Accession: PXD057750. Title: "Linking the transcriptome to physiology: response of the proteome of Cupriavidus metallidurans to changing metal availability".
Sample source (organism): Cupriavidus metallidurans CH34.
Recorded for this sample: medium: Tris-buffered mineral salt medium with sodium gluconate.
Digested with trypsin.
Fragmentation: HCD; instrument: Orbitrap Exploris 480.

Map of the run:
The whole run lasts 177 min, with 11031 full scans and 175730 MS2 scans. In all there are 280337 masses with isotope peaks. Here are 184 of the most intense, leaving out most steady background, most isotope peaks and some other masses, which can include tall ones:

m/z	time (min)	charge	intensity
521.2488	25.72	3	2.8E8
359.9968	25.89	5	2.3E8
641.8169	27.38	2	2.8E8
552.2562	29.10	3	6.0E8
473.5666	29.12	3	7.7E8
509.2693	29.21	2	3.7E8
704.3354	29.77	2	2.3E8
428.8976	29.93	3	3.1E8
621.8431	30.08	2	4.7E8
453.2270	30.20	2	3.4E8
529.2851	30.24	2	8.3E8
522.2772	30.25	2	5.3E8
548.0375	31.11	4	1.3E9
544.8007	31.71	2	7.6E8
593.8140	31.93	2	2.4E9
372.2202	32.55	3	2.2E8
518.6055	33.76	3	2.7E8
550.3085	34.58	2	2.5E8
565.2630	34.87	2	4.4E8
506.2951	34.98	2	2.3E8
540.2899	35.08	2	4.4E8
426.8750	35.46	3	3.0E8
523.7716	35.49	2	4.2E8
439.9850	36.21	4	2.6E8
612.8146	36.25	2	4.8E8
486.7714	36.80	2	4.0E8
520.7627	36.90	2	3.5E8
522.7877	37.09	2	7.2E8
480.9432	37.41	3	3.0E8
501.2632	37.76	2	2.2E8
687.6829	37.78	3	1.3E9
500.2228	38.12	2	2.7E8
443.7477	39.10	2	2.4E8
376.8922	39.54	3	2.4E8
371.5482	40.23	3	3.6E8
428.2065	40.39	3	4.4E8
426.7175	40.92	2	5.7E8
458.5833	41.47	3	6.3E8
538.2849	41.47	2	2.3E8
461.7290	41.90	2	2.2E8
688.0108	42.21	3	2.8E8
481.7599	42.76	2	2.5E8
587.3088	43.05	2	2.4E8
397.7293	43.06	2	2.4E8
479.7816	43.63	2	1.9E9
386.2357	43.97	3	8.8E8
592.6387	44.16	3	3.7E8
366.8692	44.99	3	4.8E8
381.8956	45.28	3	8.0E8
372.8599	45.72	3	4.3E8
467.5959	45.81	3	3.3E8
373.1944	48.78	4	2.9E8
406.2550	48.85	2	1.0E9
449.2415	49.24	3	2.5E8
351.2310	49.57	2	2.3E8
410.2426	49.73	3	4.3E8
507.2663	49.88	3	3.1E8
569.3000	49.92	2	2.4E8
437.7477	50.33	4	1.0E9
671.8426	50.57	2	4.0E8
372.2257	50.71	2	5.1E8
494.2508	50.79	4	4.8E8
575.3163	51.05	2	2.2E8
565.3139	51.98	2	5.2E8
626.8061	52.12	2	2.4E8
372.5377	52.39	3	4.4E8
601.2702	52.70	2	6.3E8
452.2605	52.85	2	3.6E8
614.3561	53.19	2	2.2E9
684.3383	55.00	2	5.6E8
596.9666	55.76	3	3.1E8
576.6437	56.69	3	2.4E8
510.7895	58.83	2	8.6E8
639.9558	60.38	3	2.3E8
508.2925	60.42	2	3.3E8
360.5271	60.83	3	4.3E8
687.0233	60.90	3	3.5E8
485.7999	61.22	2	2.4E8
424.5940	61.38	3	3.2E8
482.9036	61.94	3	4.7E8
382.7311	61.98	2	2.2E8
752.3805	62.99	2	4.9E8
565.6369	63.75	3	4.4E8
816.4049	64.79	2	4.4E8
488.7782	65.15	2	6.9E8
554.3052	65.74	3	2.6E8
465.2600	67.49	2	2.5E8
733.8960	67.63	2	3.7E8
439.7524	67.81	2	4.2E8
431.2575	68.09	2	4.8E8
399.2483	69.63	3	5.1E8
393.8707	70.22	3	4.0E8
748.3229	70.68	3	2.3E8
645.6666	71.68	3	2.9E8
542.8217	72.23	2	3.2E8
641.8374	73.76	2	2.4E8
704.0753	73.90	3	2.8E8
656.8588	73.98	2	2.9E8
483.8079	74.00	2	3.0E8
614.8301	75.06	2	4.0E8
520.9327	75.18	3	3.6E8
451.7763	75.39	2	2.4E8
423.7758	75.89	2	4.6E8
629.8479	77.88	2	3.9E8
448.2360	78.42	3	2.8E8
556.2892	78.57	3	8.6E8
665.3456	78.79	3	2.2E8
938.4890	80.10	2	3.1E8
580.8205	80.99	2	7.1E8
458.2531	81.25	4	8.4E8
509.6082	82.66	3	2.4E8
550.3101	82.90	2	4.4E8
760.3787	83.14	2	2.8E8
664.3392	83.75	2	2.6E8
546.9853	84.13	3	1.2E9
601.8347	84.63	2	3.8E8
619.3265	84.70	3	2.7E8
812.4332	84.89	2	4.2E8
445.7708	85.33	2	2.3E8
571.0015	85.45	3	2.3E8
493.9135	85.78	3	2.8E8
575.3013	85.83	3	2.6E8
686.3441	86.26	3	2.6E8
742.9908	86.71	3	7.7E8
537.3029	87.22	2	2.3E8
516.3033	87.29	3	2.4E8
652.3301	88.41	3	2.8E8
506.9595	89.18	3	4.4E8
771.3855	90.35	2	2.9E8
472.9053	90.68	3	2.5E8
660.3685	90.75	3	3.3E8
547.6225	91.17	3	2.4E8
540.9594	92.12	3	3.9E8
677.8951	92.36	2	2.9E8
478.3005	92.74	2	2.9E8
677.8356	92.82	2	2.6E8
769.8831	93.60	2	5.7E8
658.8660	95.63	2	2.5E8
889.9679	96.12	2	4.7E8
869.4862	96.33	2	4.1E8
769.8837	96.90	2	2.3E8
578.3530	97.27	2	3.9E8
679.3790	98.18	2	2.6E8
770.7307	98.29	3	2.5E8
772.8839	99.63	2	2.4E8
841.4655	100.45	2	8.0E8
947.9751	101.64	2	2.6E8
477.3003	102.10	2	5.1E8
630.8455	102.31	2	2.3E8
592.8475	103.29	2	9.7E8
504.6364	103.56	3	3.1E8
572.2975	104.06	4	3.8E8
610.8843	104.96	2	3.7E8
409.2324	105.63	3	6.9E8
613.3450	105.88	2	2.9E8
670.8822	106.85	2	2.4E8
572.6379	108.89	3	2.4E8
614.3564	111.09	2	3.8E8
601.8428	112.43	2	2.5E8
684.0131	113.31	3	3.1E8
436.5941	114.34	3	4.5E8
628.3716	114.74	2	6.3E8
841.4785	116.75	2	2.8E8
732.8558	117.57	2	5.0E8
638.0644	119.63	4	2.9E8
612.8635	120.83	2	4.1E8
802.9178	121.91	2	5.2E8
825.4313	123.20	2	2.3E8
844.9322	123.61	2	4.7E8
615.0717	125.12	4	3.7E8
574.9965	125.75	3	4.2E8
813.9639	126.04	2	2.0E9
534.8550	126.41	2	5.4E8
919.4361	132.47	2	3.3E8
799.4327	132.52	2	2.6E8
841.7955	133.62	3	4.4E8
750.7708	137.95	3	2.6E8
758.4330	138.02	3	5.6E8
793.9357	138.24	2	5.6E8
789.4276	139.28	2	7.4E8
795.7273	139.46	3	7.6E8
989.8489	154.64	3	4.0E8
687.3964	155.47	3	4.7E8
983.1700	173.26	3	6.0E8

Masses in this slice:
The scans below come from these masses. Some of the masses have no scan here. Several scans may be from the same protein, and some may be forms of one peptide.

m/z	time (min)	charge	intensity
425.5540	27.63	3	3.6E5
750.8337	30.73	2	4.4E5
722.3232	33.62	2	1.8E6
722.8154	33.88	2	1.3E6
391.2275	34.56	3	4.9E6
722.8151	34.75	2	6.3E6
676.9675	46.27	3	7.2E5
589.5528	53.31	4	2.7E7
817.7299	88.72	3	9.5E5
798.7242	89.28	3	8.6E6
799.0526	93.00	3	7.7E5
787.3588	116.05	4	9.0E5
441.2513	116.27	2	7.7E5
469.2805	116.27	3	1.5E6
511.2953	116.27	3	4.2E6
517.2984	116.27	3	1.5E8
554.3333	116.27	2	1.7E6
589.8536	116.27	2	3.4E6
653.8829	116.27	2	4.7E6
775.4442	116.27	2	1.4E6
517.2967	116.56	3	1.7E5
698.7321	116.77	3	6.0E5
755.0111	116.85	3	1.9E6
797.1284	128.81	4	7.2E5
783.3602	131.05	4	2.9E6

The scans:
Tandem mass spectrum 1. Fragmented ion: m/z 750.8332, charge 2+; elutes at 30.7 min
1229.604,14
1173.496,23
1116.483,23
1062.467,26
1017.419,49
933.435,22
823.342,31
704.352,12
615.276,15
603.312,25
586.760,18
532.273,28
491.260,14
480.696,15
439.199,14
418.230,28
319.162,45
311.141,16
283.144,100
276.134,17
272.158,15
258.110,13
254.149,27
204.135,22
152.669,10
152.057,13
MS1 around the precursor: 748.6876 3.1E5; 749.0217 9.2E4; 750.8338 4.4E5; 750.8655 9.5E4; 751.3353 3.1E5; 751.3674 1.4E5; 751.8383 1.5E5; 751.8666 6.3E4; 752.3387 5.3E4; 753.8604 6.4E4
Fragment assignments:
a2	283.144
y2	319.162
y4	532.273
y3	418.230
y9	1062.467
y5	603.312
y10-NH3	1173.496
y8	933.435
y1	204.135
y10-H2O(2+)	586.760
internal FQ	276.134
b2	311.141
b3	439.199
internal QE	258.110
y6	704.352
Best candidate: YFQEDNTANVDK(cam)
Conf.: 75%
Source protein: Inosine-5'-monophosphate dehydrogenase (guaB, Q1LND2), if the peptide is right

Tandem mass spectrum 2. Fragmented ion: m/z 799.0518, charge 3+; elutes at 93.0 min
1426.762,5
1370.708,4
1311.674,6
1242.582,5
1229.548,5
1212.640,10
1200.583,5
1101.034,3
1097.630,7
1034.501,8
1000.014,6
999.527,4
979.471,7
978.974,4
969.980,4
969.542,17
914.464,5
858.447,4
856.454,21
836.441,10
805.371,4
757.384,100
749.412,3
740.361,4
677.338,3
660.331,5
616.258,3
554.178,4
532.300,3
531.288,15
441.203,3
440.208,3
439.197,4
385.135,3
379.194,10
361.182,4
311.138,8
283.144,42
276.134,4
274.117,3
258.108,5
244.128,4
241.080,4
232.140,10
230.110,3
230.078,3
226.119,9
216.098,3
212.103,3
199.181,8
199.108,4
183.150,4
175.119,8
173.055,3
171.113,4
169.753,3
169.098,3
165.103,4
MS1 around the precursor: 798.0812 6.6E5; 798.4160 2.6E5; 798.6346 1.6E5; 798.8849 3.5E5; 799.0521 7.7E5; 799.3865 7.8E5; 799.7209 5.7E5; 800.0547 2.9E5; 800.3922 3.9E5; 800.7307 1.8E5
Fragment assignments:
y7	757.384
a2	283.144
y8	856.454
y9	969.542
y5	531.288
y11	1212.640
y7(2+)	379.194
y2	232.140
y19-NH3(2+)	1034.501
y1	175.119
b2	311.138
y10	1097.630
y18(2+) isotope	979.471
y13	1426.762
y17(2+)	914.464
internal QE	258.108
y6	660.331
b3	439.197
internal DK	244.128
y3	361.182
y18(2+)	978.974
internal FQ	276.134
y7-NH3	740.361
y18-H2O(2+)	969.980
internal GI	171.113
internal DN	230.078
internal NT	216.098
Best candidate: YFQEDNTAN(deam)VDKLVPEGIEGR
Conf.: 85%
Also possible: YFQEDN(deam)TANVDKLVPEGIEGR (10%)
Localization is not certain.
Source protein: Inosine-5'-monophosphate dehydrogenase (guaB, Q1LND2)

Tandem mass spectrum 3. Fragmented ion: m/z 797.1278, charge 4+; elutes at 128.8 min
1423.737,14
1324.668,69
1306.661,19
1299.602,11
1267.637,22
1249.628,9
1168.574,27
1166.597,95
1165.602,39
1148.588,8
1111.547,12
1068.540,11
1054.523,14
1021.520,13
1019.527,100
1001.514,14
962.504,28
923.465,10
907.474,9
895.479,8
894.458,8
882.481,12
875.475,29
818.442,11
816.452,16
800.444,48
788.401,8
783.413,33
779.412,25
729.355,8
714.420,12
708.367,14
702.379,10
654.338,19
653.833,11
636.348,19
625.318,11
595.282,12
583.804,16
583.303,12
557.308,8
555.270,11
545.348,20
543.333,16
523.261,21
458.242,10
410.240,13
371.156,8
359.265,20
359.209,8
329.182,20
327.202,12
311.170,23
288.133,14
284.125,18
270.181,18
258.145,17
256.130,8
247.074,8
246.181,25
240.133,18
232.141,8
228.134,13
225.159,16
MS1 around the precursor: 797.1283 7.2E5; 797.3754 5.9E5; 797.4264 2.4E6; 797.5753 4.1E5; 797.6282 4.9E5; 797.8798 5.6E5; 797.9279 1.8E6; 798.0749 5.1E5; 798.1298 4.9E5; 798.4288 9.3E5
Fragment assignments:
y10	1165.602
y6	783.413
b13	1168.574
y4	523.261
y5	636.348
internal PGE	284.125
y10(2+) isotope	583.804
b11	1054.523
b4	327.202
y7	882.481
b12	1111.547
y10(2+)	583.303
y9	1068.540
b14	1299.602
b10	923.465
y10-NH3	1148.588
y2	232.141
a10	895.479
Best candidate: ALAAGAHTVMMGGMFSGTEEAPGEVFLYQGR
Conf.: 90%
Source protein: Inosine-5'-monophosphate dehydrogenase (guaB, Q1LND2)

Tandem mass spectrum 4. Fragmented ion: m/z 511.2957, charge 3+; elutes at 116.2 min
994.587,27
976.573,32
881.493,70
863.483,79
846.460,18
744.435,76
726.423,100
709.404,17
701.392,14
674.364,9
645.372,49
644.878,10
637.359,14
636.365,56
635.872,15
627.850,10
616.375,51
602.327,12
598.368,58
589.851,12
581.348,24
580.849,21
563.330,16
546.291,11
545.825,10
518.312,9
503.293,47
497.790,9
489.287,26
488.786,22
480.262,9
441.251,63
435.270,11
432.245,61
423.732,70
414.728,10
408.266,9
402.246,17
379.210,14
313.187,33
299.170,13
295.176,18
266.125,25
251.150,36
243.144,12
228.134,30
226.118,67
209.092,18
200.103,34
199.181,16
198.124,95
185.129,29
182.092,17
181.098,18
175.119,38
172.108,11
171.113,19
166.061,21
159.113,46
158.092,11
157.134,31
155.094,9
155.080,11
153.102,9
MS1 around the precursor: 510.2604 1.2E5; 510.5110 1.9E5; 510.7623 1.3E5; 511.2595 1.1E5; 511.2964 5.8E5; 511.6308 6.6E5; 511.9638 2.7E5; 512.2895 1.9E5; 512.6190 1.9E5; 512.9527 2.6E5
Fragment assignments: no assignments
Best candidate: not identified

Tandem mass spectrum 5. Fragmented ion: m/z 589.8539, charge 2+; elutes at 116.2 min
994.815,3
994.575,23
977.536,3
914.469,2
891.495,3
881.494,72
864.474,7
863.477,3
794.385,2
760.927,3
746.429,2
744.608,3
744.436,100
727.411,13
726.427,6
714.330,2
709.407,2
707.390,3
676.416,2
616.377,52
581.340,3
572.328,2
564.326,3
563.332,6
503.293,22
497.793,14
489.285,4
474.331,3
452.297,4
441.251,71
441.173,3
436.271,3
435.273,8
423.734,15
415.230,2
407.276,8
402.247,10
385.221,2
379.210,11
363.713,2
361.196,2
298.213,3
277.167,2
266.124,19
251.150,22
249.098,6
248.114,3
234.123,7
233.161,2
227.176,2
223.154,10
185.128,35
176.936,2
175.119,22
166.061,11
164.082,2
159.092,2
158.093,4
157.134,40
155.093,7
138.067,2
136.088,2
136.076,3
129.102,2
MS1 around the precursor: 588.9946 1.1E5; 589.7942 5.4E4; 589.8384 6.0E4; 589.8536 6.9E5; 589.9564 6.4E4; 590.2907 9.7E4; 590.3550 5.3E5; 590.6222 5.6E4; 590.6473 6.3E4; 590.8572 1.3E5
Fragment assignments:
y7	744.436
y8	881.494
y8(2+)	441.251
y6	616.377
a2	157.134
b2	185.128
y9	994.575
y1	175.119
internal IH	251.150
y5	503.293
internal HQ	266.124
y9(2+)	497.793
y7-NH3	727.411
internal IHQ	379.210
internal IH-CO	223.154
y4	402.247
a4	407.276
b4	435.273
y8-NH3	864.474
b5	563.332
y7-H2O	726.427
y1-NH3	158.093
y9-NH3(2+)	489.285
b3	298.213
y8-H2O	863.477
precursor-NH3(2+)	581.340
y4-NH3	385.221
b6	676.416
y7-H2O(2+)	363.713
internal II	227.176
Best candidate: AIIHQLTGGIR
Conf.: 99%
Source protein: Inosine-5'-monophosphate dehydrogenase (guaB, Q1LND2)

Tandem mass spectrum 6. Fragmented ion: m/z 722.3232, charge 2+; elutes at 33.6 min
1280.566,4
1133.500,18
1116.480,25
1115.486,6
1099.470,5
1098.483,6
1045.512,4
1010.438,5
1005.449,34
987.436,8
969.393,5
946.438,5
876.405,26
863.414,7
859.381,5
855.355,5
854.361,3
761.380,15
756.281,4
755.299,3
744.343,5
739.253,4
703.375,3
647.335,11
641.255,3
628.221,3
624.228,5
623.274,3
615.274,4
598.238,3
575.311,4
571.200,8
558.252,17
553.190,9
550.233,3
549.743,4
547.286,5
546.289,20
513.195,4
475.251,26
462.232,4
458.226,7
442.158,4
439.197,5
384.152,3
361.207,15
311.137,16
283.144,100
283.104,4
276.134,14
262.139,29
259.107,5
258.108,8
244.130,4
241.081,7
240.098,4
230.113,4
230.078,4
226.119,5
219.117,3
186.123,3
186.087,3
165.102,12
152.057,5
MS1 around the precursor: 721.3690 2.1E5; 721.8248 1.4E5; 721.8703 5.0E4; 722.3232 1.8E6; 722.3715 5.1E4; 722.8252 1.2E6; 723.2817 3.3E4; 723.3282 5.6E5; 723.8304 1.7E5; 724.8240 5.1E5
Compared with scan 2, this peptide measures about 951.50 Da lighter. Shared peaks include scan 2's b2 and b3. Moved by the same mass: that scan's y13 to 475.251 (y4 here).
Fragment assignments:
a2	283.144
y9	1005.449
y2	262.139
y4	475.251
y8	876.405
y10-NH3	1116.480
y5	546.289
y10	1133.500
y10-H2O(2+)	558.252
b2	311.137
y7	761.380
y3	361.207
internal FQ	276.134
y6	647.335
y9-H2O	987.436
internal QE	258.108
y4-NH3	458.226
y10-H2O	1115.486
y7-NH3	744.343
b3	439.197
y8-NH3	859.381
b8	969.393
y11	1280.566
y2-H2O	244.130
internal DN	230.078
internal QE-H2O	240.098
internal QE-CO	230.113
internal AN	186.087
b4-H2O	550.233
Best candidate: YFQEDNTANVDK
Conf.: 99%
Source protein: Inosine-5'-monophosphate dehydrogenase (guaB, Q1LND2)

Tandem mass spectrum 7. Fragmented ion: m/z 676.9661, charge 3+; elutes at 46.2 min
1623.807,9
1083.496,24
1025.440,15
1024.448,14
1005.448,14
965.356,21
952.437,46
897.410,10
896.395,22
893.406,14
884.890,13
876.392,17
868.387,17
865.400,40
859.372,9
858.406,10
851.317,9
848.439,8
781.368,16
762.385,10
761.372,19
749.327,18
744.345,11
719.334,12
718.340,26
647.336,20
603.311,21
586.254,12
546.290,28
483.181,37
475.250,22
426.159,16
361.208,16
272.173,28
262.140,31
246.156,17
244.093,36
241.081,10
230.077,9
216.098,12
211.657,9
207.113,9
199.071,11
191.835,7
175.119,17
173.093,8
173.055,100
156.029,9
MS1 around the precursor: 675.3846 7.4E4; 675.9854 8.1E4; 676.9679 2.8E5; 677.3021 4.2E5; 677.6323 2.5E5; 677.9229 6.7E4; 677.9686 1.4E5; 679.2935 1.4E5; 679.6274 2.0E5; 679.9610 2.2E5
Against scan 6, this peptide measures about 585.24 Da heavier. Shared peaks include that scan's y2, y3, y4, y5, y6, y7 and y9. Shifted by that mass: that scan's b2 to 896.395 (b8 here), b3 to 1024.448 (b9 here).
Fragment assignments:
b2	173.055
b3	244.093
y2	262.140
y5	546.290
y4	475.250
b8	896.395
y6	647.336
y7	761.372
b7	749.327
y3	361.208
y9	1005.448
y15(2+)	893.406
b9	1024.448
y15-NH3(2+)	884.890
b6	586.254
a3	216.098
y7-NH3	744.345
y8-NH3	859.372
internal DN	230.077
internal TA	173.093
Best candidate: DGAADRYFQEDNTANVDK
Conf.: 99%
Source protein: Inosine-5'-monophosphate dehydrogenase (guaB, Q1LND2)

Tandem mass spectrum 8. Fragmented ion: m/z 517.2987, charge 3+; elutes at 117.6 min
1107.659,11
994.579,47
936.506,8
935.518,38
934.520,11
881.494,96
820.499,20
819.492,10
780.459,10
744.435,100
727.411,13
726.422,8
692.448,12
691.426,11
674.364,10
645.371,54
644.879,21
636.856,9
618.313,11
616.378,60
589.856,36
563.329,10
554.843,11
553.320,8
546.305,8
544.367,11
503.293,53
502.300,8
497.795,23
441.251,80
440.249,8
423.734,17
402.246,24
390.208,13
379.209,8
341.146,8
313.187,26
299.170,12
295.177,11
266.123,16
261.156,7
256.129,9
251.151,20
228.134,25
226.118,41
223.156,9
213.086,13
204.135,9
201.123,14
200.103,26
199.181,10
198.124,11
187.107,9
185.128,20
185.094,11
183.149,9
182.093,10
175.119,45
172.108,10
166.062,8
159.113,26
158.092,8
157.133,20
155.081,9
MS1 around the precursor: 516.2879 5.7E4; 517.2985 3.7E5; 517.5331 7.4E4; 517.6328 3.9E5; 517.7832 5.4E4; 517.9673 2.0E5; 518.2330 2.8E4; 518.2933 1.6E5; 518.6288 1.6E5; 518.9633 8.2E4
Relative to scan 5, the neutral mass is about 371.18 Da heavier. Shared peaks include scan 5's y4, y5, y6, y7, y8, y8(2+), y9 and y9(2+).
Fragment assignments:
y7	744.435
y8	881.494
y8(2+)	441.251
y6	616.378
y12-NH3(2+)	645.371
y5	503.293
y9	994.579
y1	175.119
b3-H2O	226.118
y11(2+)	589.856
internal SV-CO	159.113
internal QA	200.103
internal QAI	313.187
internal VQ	228.134
y4	402.246
y9(2+)	497.795
y12-H2O(2+)	644.879
internal AI	185.128
internal AI-CO	157.133
internal IH	251.151
internal HQ	266.123
y7-NH3	727.411
internal VQA	299.170
y10	1107.659
internal QA-CO	172.108
internal IH-CO	223.156
internal SV	187.107
y1-NH3	158.092
internal IHQ	379.209
y7-H2O	726.422
Best candidate: GSVQAIIHQLTGGIR
Conf.: 99%
Source protein: Inosine-5'-monophosphate dehydrogenase (guaB, Q1LND2)

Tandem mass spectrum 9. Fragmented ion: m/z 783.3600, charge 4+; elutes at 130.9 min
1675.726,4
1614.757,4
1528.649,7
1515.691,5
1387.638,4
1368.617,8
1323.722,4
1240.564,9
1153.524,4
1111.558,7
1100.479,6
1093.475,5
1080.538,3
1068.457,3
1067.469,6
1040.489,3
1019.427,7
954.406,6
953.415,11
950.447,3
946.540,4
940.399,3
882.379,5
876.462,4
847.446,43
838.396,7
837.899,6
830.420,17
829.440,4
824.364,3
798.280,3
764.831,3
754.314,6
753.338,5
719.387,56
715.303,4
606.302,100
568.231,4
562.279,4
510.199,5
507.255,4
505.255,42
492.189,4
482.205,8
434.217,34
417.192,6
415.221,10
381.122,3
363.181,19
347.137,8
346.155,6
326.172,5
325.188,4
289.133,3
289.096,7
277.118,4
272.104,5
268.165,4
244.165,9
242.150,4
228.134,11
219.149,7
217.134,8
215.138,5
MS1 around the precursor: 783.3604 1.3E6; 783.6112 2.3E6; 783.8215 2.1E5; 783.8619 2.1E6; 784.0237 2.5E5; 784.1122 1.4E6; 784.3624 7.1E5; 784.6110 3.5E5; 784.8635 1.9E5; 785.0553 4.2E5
Fragment assignments:
y6	606.302
y7	719.387
y8	847.446
y5	505.255
y4	434.217
y3	363.181
y8-NH3	830.420
internal VQ	228.134
y8-H2O(2+)	415.221
b4	347.137
a5	482.205
b19(2+)	1019.427
internal C(cam)GA	289.096
y3-NH3	346.155
y4-NH3	417.192
b5	510.199
b3-H2O	272.104
internal IT	215.138
internal EF	277.118
b5-H2O	492.189
internal QI	242.150
y8-H2O	829.440
y2-NH3	289.133
internal GYC(cam)	381.122
Best candidate: ASMGYC(cam)GASSIAQWHETAEFVQITAAGMR
Conf.: 90%
Source protein: Inosine-5'-monophosphate dehydrogenase (guaB, Q1LND2)

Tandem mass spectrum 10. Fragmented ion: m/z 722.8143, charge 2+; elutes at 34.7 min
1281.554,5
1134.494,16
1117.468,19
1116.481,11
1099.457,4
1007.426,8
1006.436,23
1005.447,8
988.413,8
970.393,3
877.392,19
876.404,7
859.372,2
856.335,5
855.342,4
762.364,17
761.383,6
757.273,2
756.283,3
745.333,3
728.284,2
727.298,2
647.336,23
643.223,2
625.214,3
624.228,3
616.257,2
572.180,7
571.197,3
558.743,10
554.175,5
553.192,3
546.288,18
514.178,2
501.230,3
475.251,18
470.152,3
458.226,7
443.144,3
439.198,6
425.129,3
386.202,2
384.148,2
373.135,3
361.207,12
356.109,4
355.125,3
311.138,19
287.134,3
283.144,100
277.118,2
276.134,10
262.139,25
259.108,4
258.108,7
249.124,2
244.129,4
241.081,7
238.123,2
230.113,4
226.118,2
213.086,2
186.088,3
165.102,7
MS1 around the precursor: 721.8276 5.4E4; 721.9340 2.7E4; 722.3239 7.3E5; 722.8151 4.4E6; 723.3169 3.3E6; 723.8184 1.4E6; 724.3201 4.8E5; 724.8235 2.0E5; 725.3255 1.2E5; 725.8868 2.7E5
Against scan 6, this peptide measures about 0.98 Da heavier. Recurring here: that scan's b2, b3, y2, y3, y4, y5 and y6. Shifted by that mass: that scan's b8 to 970.393, y7 to 762.364, y8 to 877.392, y9 to 1006.436, y10 to 1134.494.
Fragment assignments:
a2	283.144
y2	262.139
y6	647.336
y9	1006.436
b2	311.138
y10-NH3	1117.468
y8	877.392
y5	546.288
y4	475.251
y7	762.364
y10	1134.494
y3	361.207
y10-H2O	1116.481
internal FQ	276.134
y10-H2O(2+)	558.743
y9-H2O	988.413
internal QE	258.108
y4-NH3	458.226
b3	439.198
y11	1281.554
internal QE-CO	230.113
y2-H2O	244.129
b8	970.393
internal TAN	287.134
internal QED	373.135
y7-NH3	745.333
internal AN	186.088
internal QED-H2O	355.125
y8-H2O	859.372
internal TANV	386.202
Best candidate: YFQEDN(deam)TANVDK
Conf.: 98%
Source protein: Inosine-5'-monophosphate dehydrogenase (guaB, Q1LND2)

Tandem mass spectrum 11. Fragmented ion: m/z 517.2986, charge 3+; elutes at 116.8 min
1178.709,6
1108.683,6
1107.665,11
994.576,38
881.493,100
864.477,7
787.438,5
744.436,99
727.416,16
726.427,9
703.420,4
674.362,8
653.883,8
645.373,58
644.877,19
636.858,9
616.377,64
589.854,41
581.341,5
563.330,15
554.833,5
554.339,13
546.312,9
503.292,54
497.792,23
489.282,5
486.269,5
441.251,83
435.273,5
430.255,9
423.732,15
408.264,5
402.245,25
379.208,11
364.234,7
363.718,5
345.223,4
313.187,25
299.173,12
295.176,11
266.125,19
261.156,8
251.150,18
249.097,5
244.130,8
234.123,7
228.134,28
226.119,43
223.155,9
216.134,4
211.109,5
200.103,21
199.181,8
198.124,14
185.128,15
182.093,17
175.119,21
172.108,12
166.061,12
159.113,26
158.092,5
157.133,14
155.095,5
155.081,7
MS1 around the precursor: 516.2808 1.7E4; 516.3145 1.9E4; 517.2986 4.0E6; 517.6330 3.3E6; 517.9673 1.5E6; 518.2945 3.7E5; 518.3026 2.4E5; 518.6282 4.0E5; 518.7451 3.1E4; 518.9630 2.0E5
Same precursor as scan 8. Shared peaks include scan 8's y6, y7, y8, y8(2+), y9, y9(2+), y10 and y11(2+).
Fragment assignments:
y8	881.493
y7	744.436
y8(2+)	441.251
y6	616.377
y12-NH3(2+)	645.373
y5	503.292
b3-H2O	226.119
y11(2+)	589.854
y9	994.576
internal VQ	228.134
y4	402.245
internal QAI	313.187
y9(2+)	497.792
y1	175.119
internal QA	200.103
y12-H2O(2+)	644.877
internal HQ	266.125
internal IH	251.150
y7-NH3	727.416
internal AI	185.128
internal AI-CO	157.133
y10(2+)	554.339
internal VQA	299.173
internal QA-CO	172.108
internal IHQ	379.208
y10	1107.665
y7-H2O	726.427
internal IH-CO	223.155
y12(2+)	653.883
b3	244.130
internal IIH	364.234
y8-NH3	864.477
y11	1178.709
internal AIIH	435.273
y9-NH3(2+)	489.282
y1-NH3	158.092
y11-NH3(2+)	581.341
y7-H2O(2+)	363.718
y5-NH3	486.269
a3	216.134
y3	345.223
y13(2+)	703.420
Best candidate: GSVQAIIHQLTGGIR
Conf.: 99%
Source protein: Inosine-5'-monophosphate dehydrogenase (guaB, Q1LND2)

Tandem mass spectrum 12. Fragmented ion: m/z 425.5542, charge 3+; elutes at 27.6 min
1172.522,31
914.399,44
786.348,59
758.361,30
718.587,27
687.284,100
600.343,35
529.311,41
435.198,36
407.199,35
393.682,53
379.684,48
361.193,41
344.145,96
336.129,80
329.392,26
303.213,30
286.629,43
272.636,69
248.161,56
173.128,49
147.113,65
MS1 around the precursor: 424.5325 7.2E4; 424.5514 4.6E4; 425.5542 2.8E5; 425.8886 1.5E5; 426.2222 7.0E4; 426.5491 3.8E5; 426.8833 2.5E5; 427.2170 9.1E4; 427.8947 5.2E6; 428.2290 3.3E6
Fragment assignments:
b6	687.284
b6(2+)	344.145
b3	336.129
y1	147.113
b7	786.348
y2	248.161
b7(2+)	393.682
b8	914.399
b5(2+)	286.629
b4	435.198
a7	758.361
Best candidate: (pyro)-ESHVHDVQITK
Conf.: 70%
Source protein: Inosine-5'-monophosphate dehydrogenase (guaB, Q1LND2), if the peptide is right

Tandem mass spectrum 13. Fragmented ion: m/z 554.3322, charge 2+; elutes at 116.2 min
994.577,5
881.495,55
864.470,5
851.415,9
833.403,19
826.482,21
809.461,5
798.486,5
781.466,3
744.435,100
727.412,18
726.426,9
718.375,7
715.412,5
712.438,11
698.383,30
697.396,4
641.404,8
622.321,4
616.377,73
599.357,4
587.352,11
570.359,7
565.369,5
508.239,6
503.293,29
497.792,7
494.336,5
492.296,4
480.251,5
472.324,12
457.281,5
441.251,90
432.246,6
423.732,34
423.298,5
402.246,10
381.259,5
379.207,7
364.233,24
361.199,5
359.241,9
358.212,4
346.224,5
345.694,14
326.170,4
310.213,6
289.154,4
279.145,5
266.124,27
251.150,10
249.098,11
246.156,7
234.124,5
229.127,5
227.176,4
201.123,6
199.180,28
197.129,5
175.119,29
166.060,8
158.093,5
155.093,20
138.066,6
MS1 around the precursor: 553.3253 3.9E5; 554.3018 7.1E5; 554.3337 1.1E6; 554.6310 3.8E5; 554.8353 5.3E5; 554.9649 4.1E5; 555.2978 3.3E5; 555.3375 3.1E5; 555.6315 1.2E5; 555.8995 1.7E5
Relative to scan 5, the neutral mass is about 71.04 Da lighter. The two peak together, so the shorter may have broken off the longer in the ion source. Shared peaks include that scan's y4, y5, y6, y7, y8, y8(2+), y9 and y9(2+). Moved by the same mass: that scan's b3 to 227.176 (b2 here), b4 to 364.233 (b3 here), b5 to 492.296 (b4 here).
Fragment assignments:
y7	744.435
y8(2+)	441.251
y6	616.377
y8	881.495
y5	503.293
y1	175.119
a2	199.180
internal HQ	266.124
b3	364.233
y7-NH3	727.412
internal IH	251.150
y4	402.246
y7-H2O	726.426
internal IHQ	379.207
y9(2+)	497.792
y8-H2O(2+)	432.246
y8-NH3	864.470
y1-NH3	158.093
y9	994.577
b3-H2O	346.224
b4	492.296
b2	227.176
Best candidate: IIHQLTGGIR
Conf.: 90%
Source protein: Inosine-5'-monophosphate dehydrogenase (guaB, Q1LND2)

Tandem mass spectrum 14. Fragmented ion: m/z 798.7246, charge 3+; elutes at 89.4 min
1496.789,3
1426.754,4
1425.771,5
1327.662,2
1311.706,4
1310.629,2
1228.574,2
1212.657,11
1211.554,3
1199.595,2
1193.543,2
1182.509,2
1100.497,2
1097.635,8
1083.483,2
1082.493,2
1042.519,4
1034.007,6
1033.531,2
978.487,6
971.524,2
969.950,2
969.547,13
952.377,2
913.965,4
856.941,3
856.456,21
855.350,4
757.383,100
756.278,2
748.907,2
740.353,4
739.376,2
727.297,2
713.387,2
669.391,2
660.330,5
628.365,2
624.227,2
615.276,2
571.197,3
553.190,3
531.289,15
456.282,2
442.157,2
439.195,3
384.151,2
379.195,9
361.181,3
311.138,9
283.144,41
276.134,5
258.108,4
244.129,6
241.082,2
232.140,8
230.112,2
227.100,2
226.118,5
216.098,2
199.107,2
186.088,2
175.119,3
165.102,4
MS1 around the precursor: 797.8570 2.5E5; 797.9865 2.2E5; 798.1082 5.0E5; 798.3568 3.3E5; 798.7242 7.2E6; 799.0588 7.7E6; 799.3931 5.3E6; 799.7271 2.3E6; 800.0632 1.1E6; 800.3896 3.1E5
Compared with scan 2, the neutral mass is about 0.98 Da lighter. Shared peaks include scan 2's y3, y5, y6, y7, y7(2+), y8, y10 and y11. Moved by the same mass, divided by the ion's charge: that scan's y13 to 1425.771, y17(2+) to 913.965, y18(2+) to 978.487.
Fragment assignments:
y7	757.383
a2	283.144
y8	856.456
y5	531.289
y11	1212.657
y7(2+)	379.195
b2	311.138
y2	232.140
y10	1097.635
internal DK	244.129
y18(2+)	978.487
y19-NH3(2+)	1034.007
internal FQ	276.134
y6	660.330
y13	1425.771
y17(2+)	913.965
internal QE	258.108
y7-NH3	740.353
y19(2+)	1042.519
y1	175.119
b3	439.195
y14	1496.789
y3	361.181
internal AN	186.088
internal PE-CO	199.107
internal VDKL	456.282
internal QE-CO	230.112
internal PE	227.100
b10	1182.509
y13(2+)	713.387
internal NT	216.098
y14(2+)	748.907
y7-H2O	739.376
b8-NH3	952.377
Best candidate: YFQEDNTANVDKLVPEGIEGR
Conf.: 99%
Source protein: Inosine-5'-monophosphate dehydrogenase (guaB, Q1LND2)

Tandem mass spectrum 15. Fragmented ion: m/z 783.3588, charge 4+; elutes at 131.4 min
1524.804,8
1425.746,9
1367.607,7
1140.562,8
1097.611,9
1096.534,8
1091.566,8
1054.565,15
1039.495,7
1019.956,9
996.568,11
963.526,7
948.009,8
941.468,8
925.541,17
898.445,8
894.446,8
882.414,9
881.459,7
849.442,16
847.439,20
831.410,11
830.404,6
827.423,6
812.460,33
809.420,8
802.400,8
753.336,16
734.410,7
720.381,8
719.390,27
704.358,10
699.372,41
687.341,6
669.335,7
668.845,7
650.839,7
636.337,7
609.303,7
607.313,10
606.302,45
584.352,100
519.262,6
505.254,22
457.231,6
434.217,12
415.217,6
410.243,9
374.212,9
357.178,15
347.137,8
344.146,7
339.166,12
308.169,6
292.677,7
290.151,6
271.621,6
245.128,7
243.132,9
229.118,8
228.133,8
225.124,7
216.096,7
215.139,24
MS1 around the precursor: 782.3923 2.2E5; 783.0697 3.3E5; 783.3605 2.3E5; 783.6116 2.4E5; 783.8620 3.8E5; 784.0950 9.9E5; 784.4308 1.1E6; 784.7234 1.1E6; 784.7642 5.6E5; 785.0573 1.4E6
Same precursor as scan 9 and at about the same time. Recurring here: scan 9's b4, y4, y5, y6, y7 and y8.
Fragment assignments:
y6	606.302
y7	719.390
y5	505.254
y8	847.439
y4	434.217
b4	347.137
y8-H2O(2+)	415.217
Best candidate: ASMGYC(cam)GASSIAQWHETAEFVQITAAGMR
Conf.: 60%
Source protein: Inosine-5'-monophosphate dehydrogenase (guaB, Q1LND2), if the peptide is right
Likely interfering peptide: ELNVNTRPDTLTALLDPIAAGR (3+), giving b2 243.132, b3 357.178, y4 374.212, y6 584.352, y8 812.460, y9 925.541, b10 1140.562

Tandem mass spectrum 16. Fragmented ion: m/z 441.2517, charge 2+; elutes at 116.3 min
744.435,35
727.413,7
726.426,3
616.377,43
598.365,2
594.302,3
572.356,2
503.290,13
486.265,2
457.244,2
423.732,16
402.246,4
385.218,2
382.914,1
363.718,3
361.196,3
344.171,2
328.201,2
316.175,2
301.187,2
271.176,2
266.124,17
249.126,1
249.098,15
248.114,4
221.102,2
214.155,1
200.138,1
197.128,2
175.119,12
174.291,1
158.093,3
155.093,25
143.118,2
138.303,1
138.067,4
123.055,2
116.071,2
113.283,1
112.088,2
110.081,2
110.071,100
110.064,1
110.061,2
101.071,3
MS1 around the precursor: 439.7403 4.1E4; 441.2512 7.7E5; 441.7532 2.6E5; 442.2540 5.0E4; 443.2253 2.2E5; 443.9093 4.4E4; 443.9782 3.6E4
Relative to scan 13, this peptide measures about 226.16 Da lighter. The two peak together, so the shorter may have broken off the longer in the ion source. The peaks in common include that scan's y1, y4, y5, y6 and y7.
Fragment assignments:
H immonium	110.071
y6	616.377
y7	744.435
b2	266.124
b2-NH3	249.098
y5	503.290
y1	175.119
y7-NH3	727.413
y4	402.246
b2-H2O	248.114
y7-H2O	726.426
b3-H2O	361.196
y1-NH3	158.093
b6	594.302
y7-H2O(2+)	363.718
Q immonium	101.071
y6-H2O	598.365
y4-NH3	385.218
y5-NH3	486.265
R-NH3 immonium	112.088
y2-NH3	271.176
y3-NH3	328.201
Best candidate: HQLTGGIR
Conf.: 99%
Source protein: Inosine-5'-monophosphate dehydrogenase (guaB, Q1LND2)

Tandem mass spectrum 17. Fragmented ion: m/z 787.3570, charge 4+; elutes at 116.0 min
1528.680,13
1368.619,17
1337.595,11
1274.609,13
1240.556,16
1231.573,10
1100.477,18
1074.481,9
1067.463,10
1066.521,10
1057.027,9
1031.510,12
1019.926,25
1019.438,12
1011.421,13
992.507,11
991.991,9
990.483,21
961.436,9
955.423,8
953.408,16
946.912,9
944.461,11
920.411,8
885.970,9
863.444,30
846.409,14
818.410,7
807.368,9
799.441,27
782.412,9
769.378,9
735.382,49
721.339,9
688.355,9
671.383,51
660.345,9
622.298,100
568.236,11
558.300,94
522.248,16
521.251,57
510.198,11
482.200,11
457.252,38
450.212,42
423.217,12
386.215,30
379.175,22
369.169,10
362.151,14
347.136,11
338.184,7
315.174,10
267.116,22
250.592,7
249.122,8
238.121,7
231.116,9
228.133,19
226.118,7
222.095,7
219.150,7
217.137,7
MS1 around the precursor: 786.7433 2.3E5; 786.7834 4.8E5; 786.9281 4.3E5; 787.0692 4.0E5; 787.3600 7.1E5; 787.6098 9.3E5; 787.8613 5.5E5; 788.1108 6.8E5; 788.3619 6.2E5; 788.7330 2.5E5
Against scan 9, this peptide measures about 15.99 Da heavier. Recurring here: that scan's b4, b5 and b19(2+). Moved by the same mass: scan 9's y3 to 379.175, y4 to 450.212, y5 to 521.251, y6 to 622.298, y7 to 735.382.
Fragment assignments:
y6	622.298
y6-CH4SO	558.300
y5	521.251
y7-CH4SO	671.383
y7	735.382
y4	450.212
y5-CH4SO	457.252
y4-CH4SO	386.215
y8	863.444
y8-CH4SO	799.441
y3	379.175
y8-NH3	846.409
y3-NH3	362.151
y8-H2O(2+)	423.217
y18(2+)	1031.510
b19(2+)	1019.438
b4	347.136
b5	510.198
Best candidate: ASMGYC(cam)GASSIAQWHETAEFVQITAAGM(ox)R
Conf.: 90%
Source protein: Inosine-5'-monophosphate dehydrogenase (guaB, Q1LND2)

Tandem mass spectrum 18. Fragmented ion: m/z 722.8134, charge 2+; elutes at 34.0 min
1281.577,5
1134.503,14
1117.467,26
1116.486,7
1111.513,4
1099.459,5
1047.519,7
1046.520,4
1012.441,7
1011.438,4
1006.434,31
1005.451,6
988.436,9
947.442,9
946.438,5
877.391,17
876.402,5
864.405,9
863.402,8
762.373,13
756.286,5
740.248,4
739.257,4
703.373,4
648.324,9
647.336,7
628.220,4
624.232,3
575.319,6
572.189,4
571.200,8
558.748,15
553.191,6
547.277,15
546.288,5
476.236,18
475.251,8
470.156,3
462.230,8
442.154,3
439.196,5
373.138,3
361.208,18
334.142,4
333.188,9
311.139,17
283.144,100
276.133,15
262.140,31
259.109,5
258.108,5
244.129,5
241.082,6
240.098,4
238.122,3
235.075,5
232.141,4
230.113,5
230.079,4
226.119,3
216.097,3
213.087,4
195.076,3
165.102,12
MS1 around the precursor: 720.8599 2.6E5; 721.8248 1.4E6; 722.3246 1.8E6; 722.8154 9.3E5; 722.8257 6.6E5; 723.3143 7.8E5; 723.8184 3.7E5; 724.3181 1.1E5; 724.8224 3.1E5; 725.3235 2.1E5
Same precursor as scan 10. Shared peaks include scan 10's b3, y2, y3, y4, y5, y6, y8 and y9.
Fragment assignments:
a2	283.144
y9	1006.434
y2	262.140
y10-NH3	1117.467
y3	361.208
y8	877.391
b2	311.139
y10-H2O(2+)	558.748
internal FQ	276.133
y4	475.251
y10-H2O	1116.486
y6	647.336
b3	439.196
y5	546.288
y2-H2O	244.129
internal QE-CO	230.113
internal QE	258.108
internal QE-H2O	240.098
internal QED	373.138
Best candidate: YFQEDN(deam)TANVDK
Conf.: 55%
Also possible: YFQEDNTAN(deam)VDK (45%)
Localization is not certain.
Source protein: Inosine-5'-monophosphate dehydrogenase (guaB, Q1LND2)

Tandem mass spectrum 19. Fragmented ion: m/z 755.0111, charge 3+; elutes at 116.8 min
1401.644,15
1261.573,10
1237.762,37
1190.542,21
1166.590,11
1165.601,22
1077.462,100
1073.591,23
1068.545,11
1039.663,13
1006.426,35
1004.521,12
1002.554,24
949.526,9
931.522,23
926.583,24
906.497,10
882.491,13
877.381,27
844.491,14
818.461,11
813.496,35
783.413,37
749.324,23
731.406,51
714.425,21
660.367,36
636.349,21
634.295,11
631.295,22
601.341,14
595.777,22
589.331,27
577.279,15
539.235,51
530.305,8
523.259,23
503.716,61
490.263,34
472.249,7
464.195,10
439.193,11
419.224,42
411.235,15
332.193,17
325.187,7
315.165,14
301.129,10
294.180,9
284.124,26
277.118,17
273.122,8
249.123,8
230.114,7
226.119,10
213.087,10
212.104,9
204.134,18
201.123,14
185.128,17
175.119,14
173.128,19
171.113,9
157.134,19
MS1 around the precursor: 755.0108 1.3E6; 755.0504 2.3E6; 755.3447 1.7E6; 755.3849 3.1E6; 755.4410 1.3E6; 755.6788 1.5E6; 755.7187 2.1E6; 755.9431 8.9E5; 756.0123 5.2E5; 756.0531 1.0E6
Against scan 3, the neutral mass is about 922.47 Da lighter. The peaks in common include scan 3's y4, y5, y6, y7, y9 and y10.
Fragment assignments:
y6	783.413
y4	523.259
precursor-NH3(3+)	749.324
y10	1165.601
y5	636.349
y1	175.119
y7	882.491
y9	1068.545
Best candidate: MGGMFSGTEEAPGEVFLYQGR
Conf.: 90%
Source protein: Inosine-5'-monophosphate dehydrogenase (guaB, Q1LND2)

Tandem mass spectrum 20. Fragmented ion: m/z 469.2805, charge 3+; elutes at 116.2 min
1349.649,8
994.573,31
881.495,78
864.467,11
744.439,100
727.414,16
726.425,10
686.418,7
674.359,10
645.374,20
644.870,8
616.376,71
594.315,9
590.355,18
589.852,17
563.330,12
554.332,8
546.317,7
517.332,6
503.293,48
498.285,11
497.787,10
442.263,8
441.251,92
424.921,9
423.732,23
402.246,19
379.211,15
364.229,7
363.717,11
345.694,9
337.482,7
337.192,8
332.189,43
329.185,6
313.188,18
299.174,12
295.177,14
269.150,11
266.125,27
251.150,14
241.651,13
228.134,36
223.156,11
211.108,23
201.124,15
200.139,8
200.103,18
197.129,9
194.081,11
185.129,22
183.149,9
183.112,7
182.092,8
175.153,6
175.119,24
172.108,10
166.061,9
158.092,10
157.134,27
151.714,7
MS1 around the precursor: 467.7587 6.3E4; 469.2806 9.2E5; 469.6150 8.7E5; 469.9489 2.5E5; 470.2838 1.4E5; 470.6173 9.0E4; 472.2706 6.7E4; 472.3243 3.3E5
Against scan 11, this peptide measures about 144.05 Da lighter. The two peak together, so the shorter may have broken off the longer in the ion source. Shared peaks include scan 11's y6, y7, y8, y8(2+), y9, y9(2+), y10(2+) and y11(2+).
Fragment assignments:
y7	744.439
y8(2+)	441.251
y8	881.495
y6	616.376
y5	503.293
b2	228.134
y9	994.573
internal HQ	266.125
internal AI-CO	157.134
y1	175.119
b2-NH3	211.108
internal AI	185.129
b6-NH3	645.374
y4	402.246
internal QA	200.103
internal QAI	313.188
y11(2+) isotope	590.355
y11(2+)	589.852
y7-NH3	727.414
internal IHQ	379.211
internal IH	251.150
b3	299.174
internal IH-CO	223.156
y7-H2O(2+)	363.717
y9(2+) isotope	498.285
y8-NH3	864.467
y7-H2O	726.425
internal QA-CO	172.108
y1-NH3	158.092
y9(2+)	497.787
y12-H2O(2+)	644.870
a2	200.139
y10(2+)	554.332
internal LTGG	329.185
Best candidate: VQAIIHQLTGGIR
Conf.: 99%
Source protein: Inosine-5'-monophosphate dehydrogenase (guaB, Q1LND2)

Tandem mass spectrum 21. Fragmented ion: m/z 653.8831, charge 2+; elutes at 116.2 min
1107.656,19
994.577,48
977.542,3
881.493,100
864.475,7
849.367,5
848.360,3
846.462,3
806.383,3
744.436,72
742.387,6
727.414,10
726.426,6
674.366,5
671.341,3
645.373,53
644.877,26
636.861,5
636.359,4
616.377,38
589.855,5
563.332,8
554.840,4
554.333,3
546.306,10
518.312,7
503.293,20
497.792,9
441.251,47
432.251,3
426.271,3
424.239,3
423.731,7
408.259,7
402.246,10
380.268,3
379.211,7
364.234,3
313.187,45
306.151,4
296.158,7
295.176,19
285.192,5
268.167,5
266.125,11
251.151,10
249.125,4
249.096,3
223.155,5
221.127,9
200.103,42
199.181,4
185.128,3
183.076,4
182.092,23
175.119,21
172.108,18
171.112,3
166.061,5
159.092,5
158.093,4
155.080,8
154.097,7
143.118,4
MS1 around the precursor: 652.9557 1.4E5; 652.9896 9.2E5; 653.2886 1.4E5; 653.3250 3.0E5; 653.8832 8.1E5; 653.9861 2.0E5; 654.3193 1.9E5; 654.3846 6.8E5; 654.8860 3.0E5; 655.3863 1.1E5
Compared with scan 20, this peptide measures about 99.07 Da lighter. The two peak together, so the shorter may have broken off the longer in the ion source. The peaks in common include that scan's y6, y7, y8, y8(2+), y9, y9(2+), y10(2+) and y11(2+). Moved by the same mass: scan 20's b3 to 200.103 (b2 here).
Fragment assignments:
y8	881.493
y7	744.436
precursor-NH3(2+)	645.373
y9	994.577
y8(2+)	441.251
b3	313.187
b2	200.103
y6	616.377
precursor-H2O(2+)	644.877
b2-H2O	182.092
y1	175.119
y5	503.293
y10	1107.656
b3-H2O	295.176
a2	172.108
internal HQ	266.125
b5-NH3	546.306
y4	402.246
y7-NH3	727.414
internal IH	251.151
y9(2+)	497.792
b5	563.332
b3-NH3	296.158
y8-NH3	864.475
b4-H2O	408.259
internal IHQ	379.211
y7-H2O	726.426
b6-NH3	674.366
a3	285.192
internal IH-CO	223.155
y11(2+)	589.855
b2-NH3	183.076
y1-NH3	158.093
internal GI-CO	143.118
y10(2+) isotope	554.840
y10(2+)	554.333
internal GI	171.112
b4	426.271
internal IIH	364.234
internal AI	185.128
Best candidate: QAIIHQLTGGIR
Conf.: 99%
Source protein: Inosine-5'-monophosphate dehydrogenase (guaB, Q1LND2)

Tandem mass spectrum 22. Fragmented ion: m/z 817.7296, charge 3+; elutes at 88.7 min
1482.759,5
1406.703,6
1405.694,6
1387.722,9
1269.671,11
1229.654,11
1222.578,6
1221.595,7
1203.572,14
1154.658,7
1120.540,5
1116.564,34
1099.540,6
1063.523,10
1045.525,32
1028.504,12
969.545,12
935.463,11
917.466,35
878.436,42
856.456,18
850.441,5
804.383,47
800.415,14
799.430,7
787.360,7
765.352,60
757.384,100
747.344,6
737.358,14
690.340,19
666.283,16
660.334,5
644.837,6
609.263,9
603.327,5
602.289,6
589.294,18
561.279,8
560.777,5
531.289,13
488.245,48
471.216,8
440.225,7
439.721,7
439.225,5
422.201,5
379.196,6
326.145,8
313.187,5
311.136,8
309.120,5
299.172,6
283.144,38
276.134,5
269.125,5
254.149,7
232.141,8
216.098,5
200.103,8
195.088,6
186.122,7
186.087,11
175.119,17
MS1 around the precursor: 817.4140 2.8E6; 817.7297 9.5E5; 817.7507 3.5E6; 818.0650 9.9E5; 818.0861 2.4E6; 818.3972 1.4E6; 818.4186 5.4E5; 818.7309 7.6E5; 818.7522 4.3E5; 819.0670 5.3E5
Against scan 14, the neutral mass is about 57.01 Da heavier. Shared peaks include scan 14's b2, y1, y2, y5, y6, y7, y7(2+) and y8. Moved by the same mass: that scan's y10 to 1154.658, y11 to 1269.671.
Fragment assignments:
y7	757.384
a2	283.144
y8	856.456
y1	175.119
y5	531.289
y9	969.545
y11	1269.671
y2	232.141
b2	311.136
y10	1154.658
y7(2+)	379.196
y6	660.334
Best candidate: YFQEDNTANVDK(cam)LVPEGIEGR
Conf.: 85%
Source protein: Inosine-5'-monophosphate dehydrogenase (guaB, Q1LND2)

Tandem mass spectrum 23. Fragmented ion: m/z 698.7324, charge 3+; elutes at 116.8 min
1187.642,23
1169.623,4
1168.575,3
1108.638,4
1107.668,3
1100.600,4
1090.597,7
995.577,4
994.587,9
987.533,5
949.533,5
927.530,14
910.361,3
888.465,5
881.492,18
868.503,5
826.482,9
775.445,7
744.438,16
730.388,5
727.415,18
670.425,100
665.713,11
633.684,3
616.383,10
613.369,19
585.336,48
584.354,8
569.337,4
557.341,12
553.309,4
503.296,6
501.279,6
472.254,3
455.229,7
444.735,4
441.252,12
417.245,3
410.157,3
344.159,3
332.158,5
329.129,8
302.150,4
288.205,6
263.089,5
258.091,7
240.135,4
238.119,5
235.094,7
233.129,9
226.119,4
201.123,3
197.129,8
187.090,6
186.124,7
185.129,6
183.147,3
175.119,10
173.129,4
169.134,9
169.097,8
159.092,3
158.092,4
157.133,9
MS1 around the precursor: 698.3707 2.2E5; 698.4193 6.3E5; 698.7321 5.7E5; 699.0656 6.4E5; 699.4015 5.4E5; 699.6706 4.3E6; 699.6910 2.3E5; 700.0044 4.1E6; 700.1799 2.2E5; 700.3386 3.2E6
Relative to scan 8, the neutral mass is about 544.30 Da heavier. Shared peaks include that scan's y1, y5, y6, y7, y8, y8(2+), y9 and y10.
Fragment assignments:
y7-NH3	727.415
y8	881.492
y7	744.438
y8(2+)	441.252
y18(3+)	665.713
y1	175.119
y6	616.383
y9	994.587
a2	169.134
b2	197.129
y15(2+)	775.445
y5	503.296
y2	288.205
b9	987.533
y17(2+)	949.533
b10	1100.600
y1-NH3	158.092
y10	1107.668
Best candidate: VPYK(cam)GSVQAIIHQLTGGIR
Conf.: 70%
Source protein: Inosine-5'-monophosphate dehydrogenase (guaB, Q1LND2), if the peptide is right

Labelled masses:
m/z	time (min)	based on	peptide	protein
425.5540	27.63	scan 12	(pyro)-ESHVHDVQITK (uncertain)	guaB, if the peptide is right
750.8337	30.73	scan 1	YFQEDNTANVDK(cam) (uncertain)	guaB, if the peptide is right
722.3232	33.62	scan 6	YFQEDNTANVDK	guaB
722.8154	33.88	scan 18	YFQEDN(deam)TANVDK (site uncertain)	guaB
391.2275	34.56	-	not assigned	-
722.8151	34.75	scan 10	YFQEDN(deam)TANVDK	guaB
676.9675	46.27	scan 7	DGAADRYFQEDNTANVDK	guaB
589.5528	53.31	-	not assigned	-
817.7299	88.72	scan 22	YFQEDNTANVDK(cam)LVPEGIEGR	guaB
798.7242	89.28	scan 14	YFQEDNTANVDKLVPEGIEGR	guaB
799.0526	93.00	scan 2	YFQEDNTAN(deam)VDKLVPEGIEGR (site uncertain)	guaB
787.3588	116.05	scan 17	ASMGYC(cam)GASSIAQWHETAEFVQITAAGM(ox)R	guaB
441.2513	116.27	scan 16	HQLTGGIR	guaB
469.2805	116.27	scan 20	VQAIIHQLTGGIR	guaB
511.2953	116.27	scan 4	not assigned	-
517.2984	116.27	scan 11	GSVQAIIHQLTGGIR	guaB
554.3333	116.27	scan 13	IIHQLTGGIR	guaB
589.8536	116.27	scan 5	AIIHQLTGGIR	guaB
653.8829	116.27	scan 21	QAIIHQLTGGIR	guaB
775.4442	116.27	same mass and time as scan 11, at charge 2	GSVQAIIHQLTGGIR	guaB
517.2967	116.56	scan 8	GSVQAIIHQLTGGIR	guaB
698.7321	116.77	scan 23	VPYK(cam)GSVQAIIHQLTGGIR (uncertain)	guaB, if the peptide is right
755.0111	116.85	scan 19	MGGMFSGTEEAPGEVFLYQGR	guaB
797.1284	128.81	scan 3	ALAAGAHTVMMGGMFSGTEEAPGEVFLYQGR	guaB
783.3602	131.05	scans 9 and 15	ASMGYC(cam)GASSIAQWHETAEFVQITAAGMR	guaB

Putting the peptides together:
- Scans 2, 3, 5, 6, 7, 8, 9, 10, 11, 13, 14, 16, 17, 18, 19, 20, 21 and 22: 12 peptides of Inosine-5'-monophosphate dehydrogenase (guaB, Q1LND2). These scans cover residues 348-378, 394-420 and 425-468 of its 487 residues. Scans 1, 12, 15 and 23 may belong here too.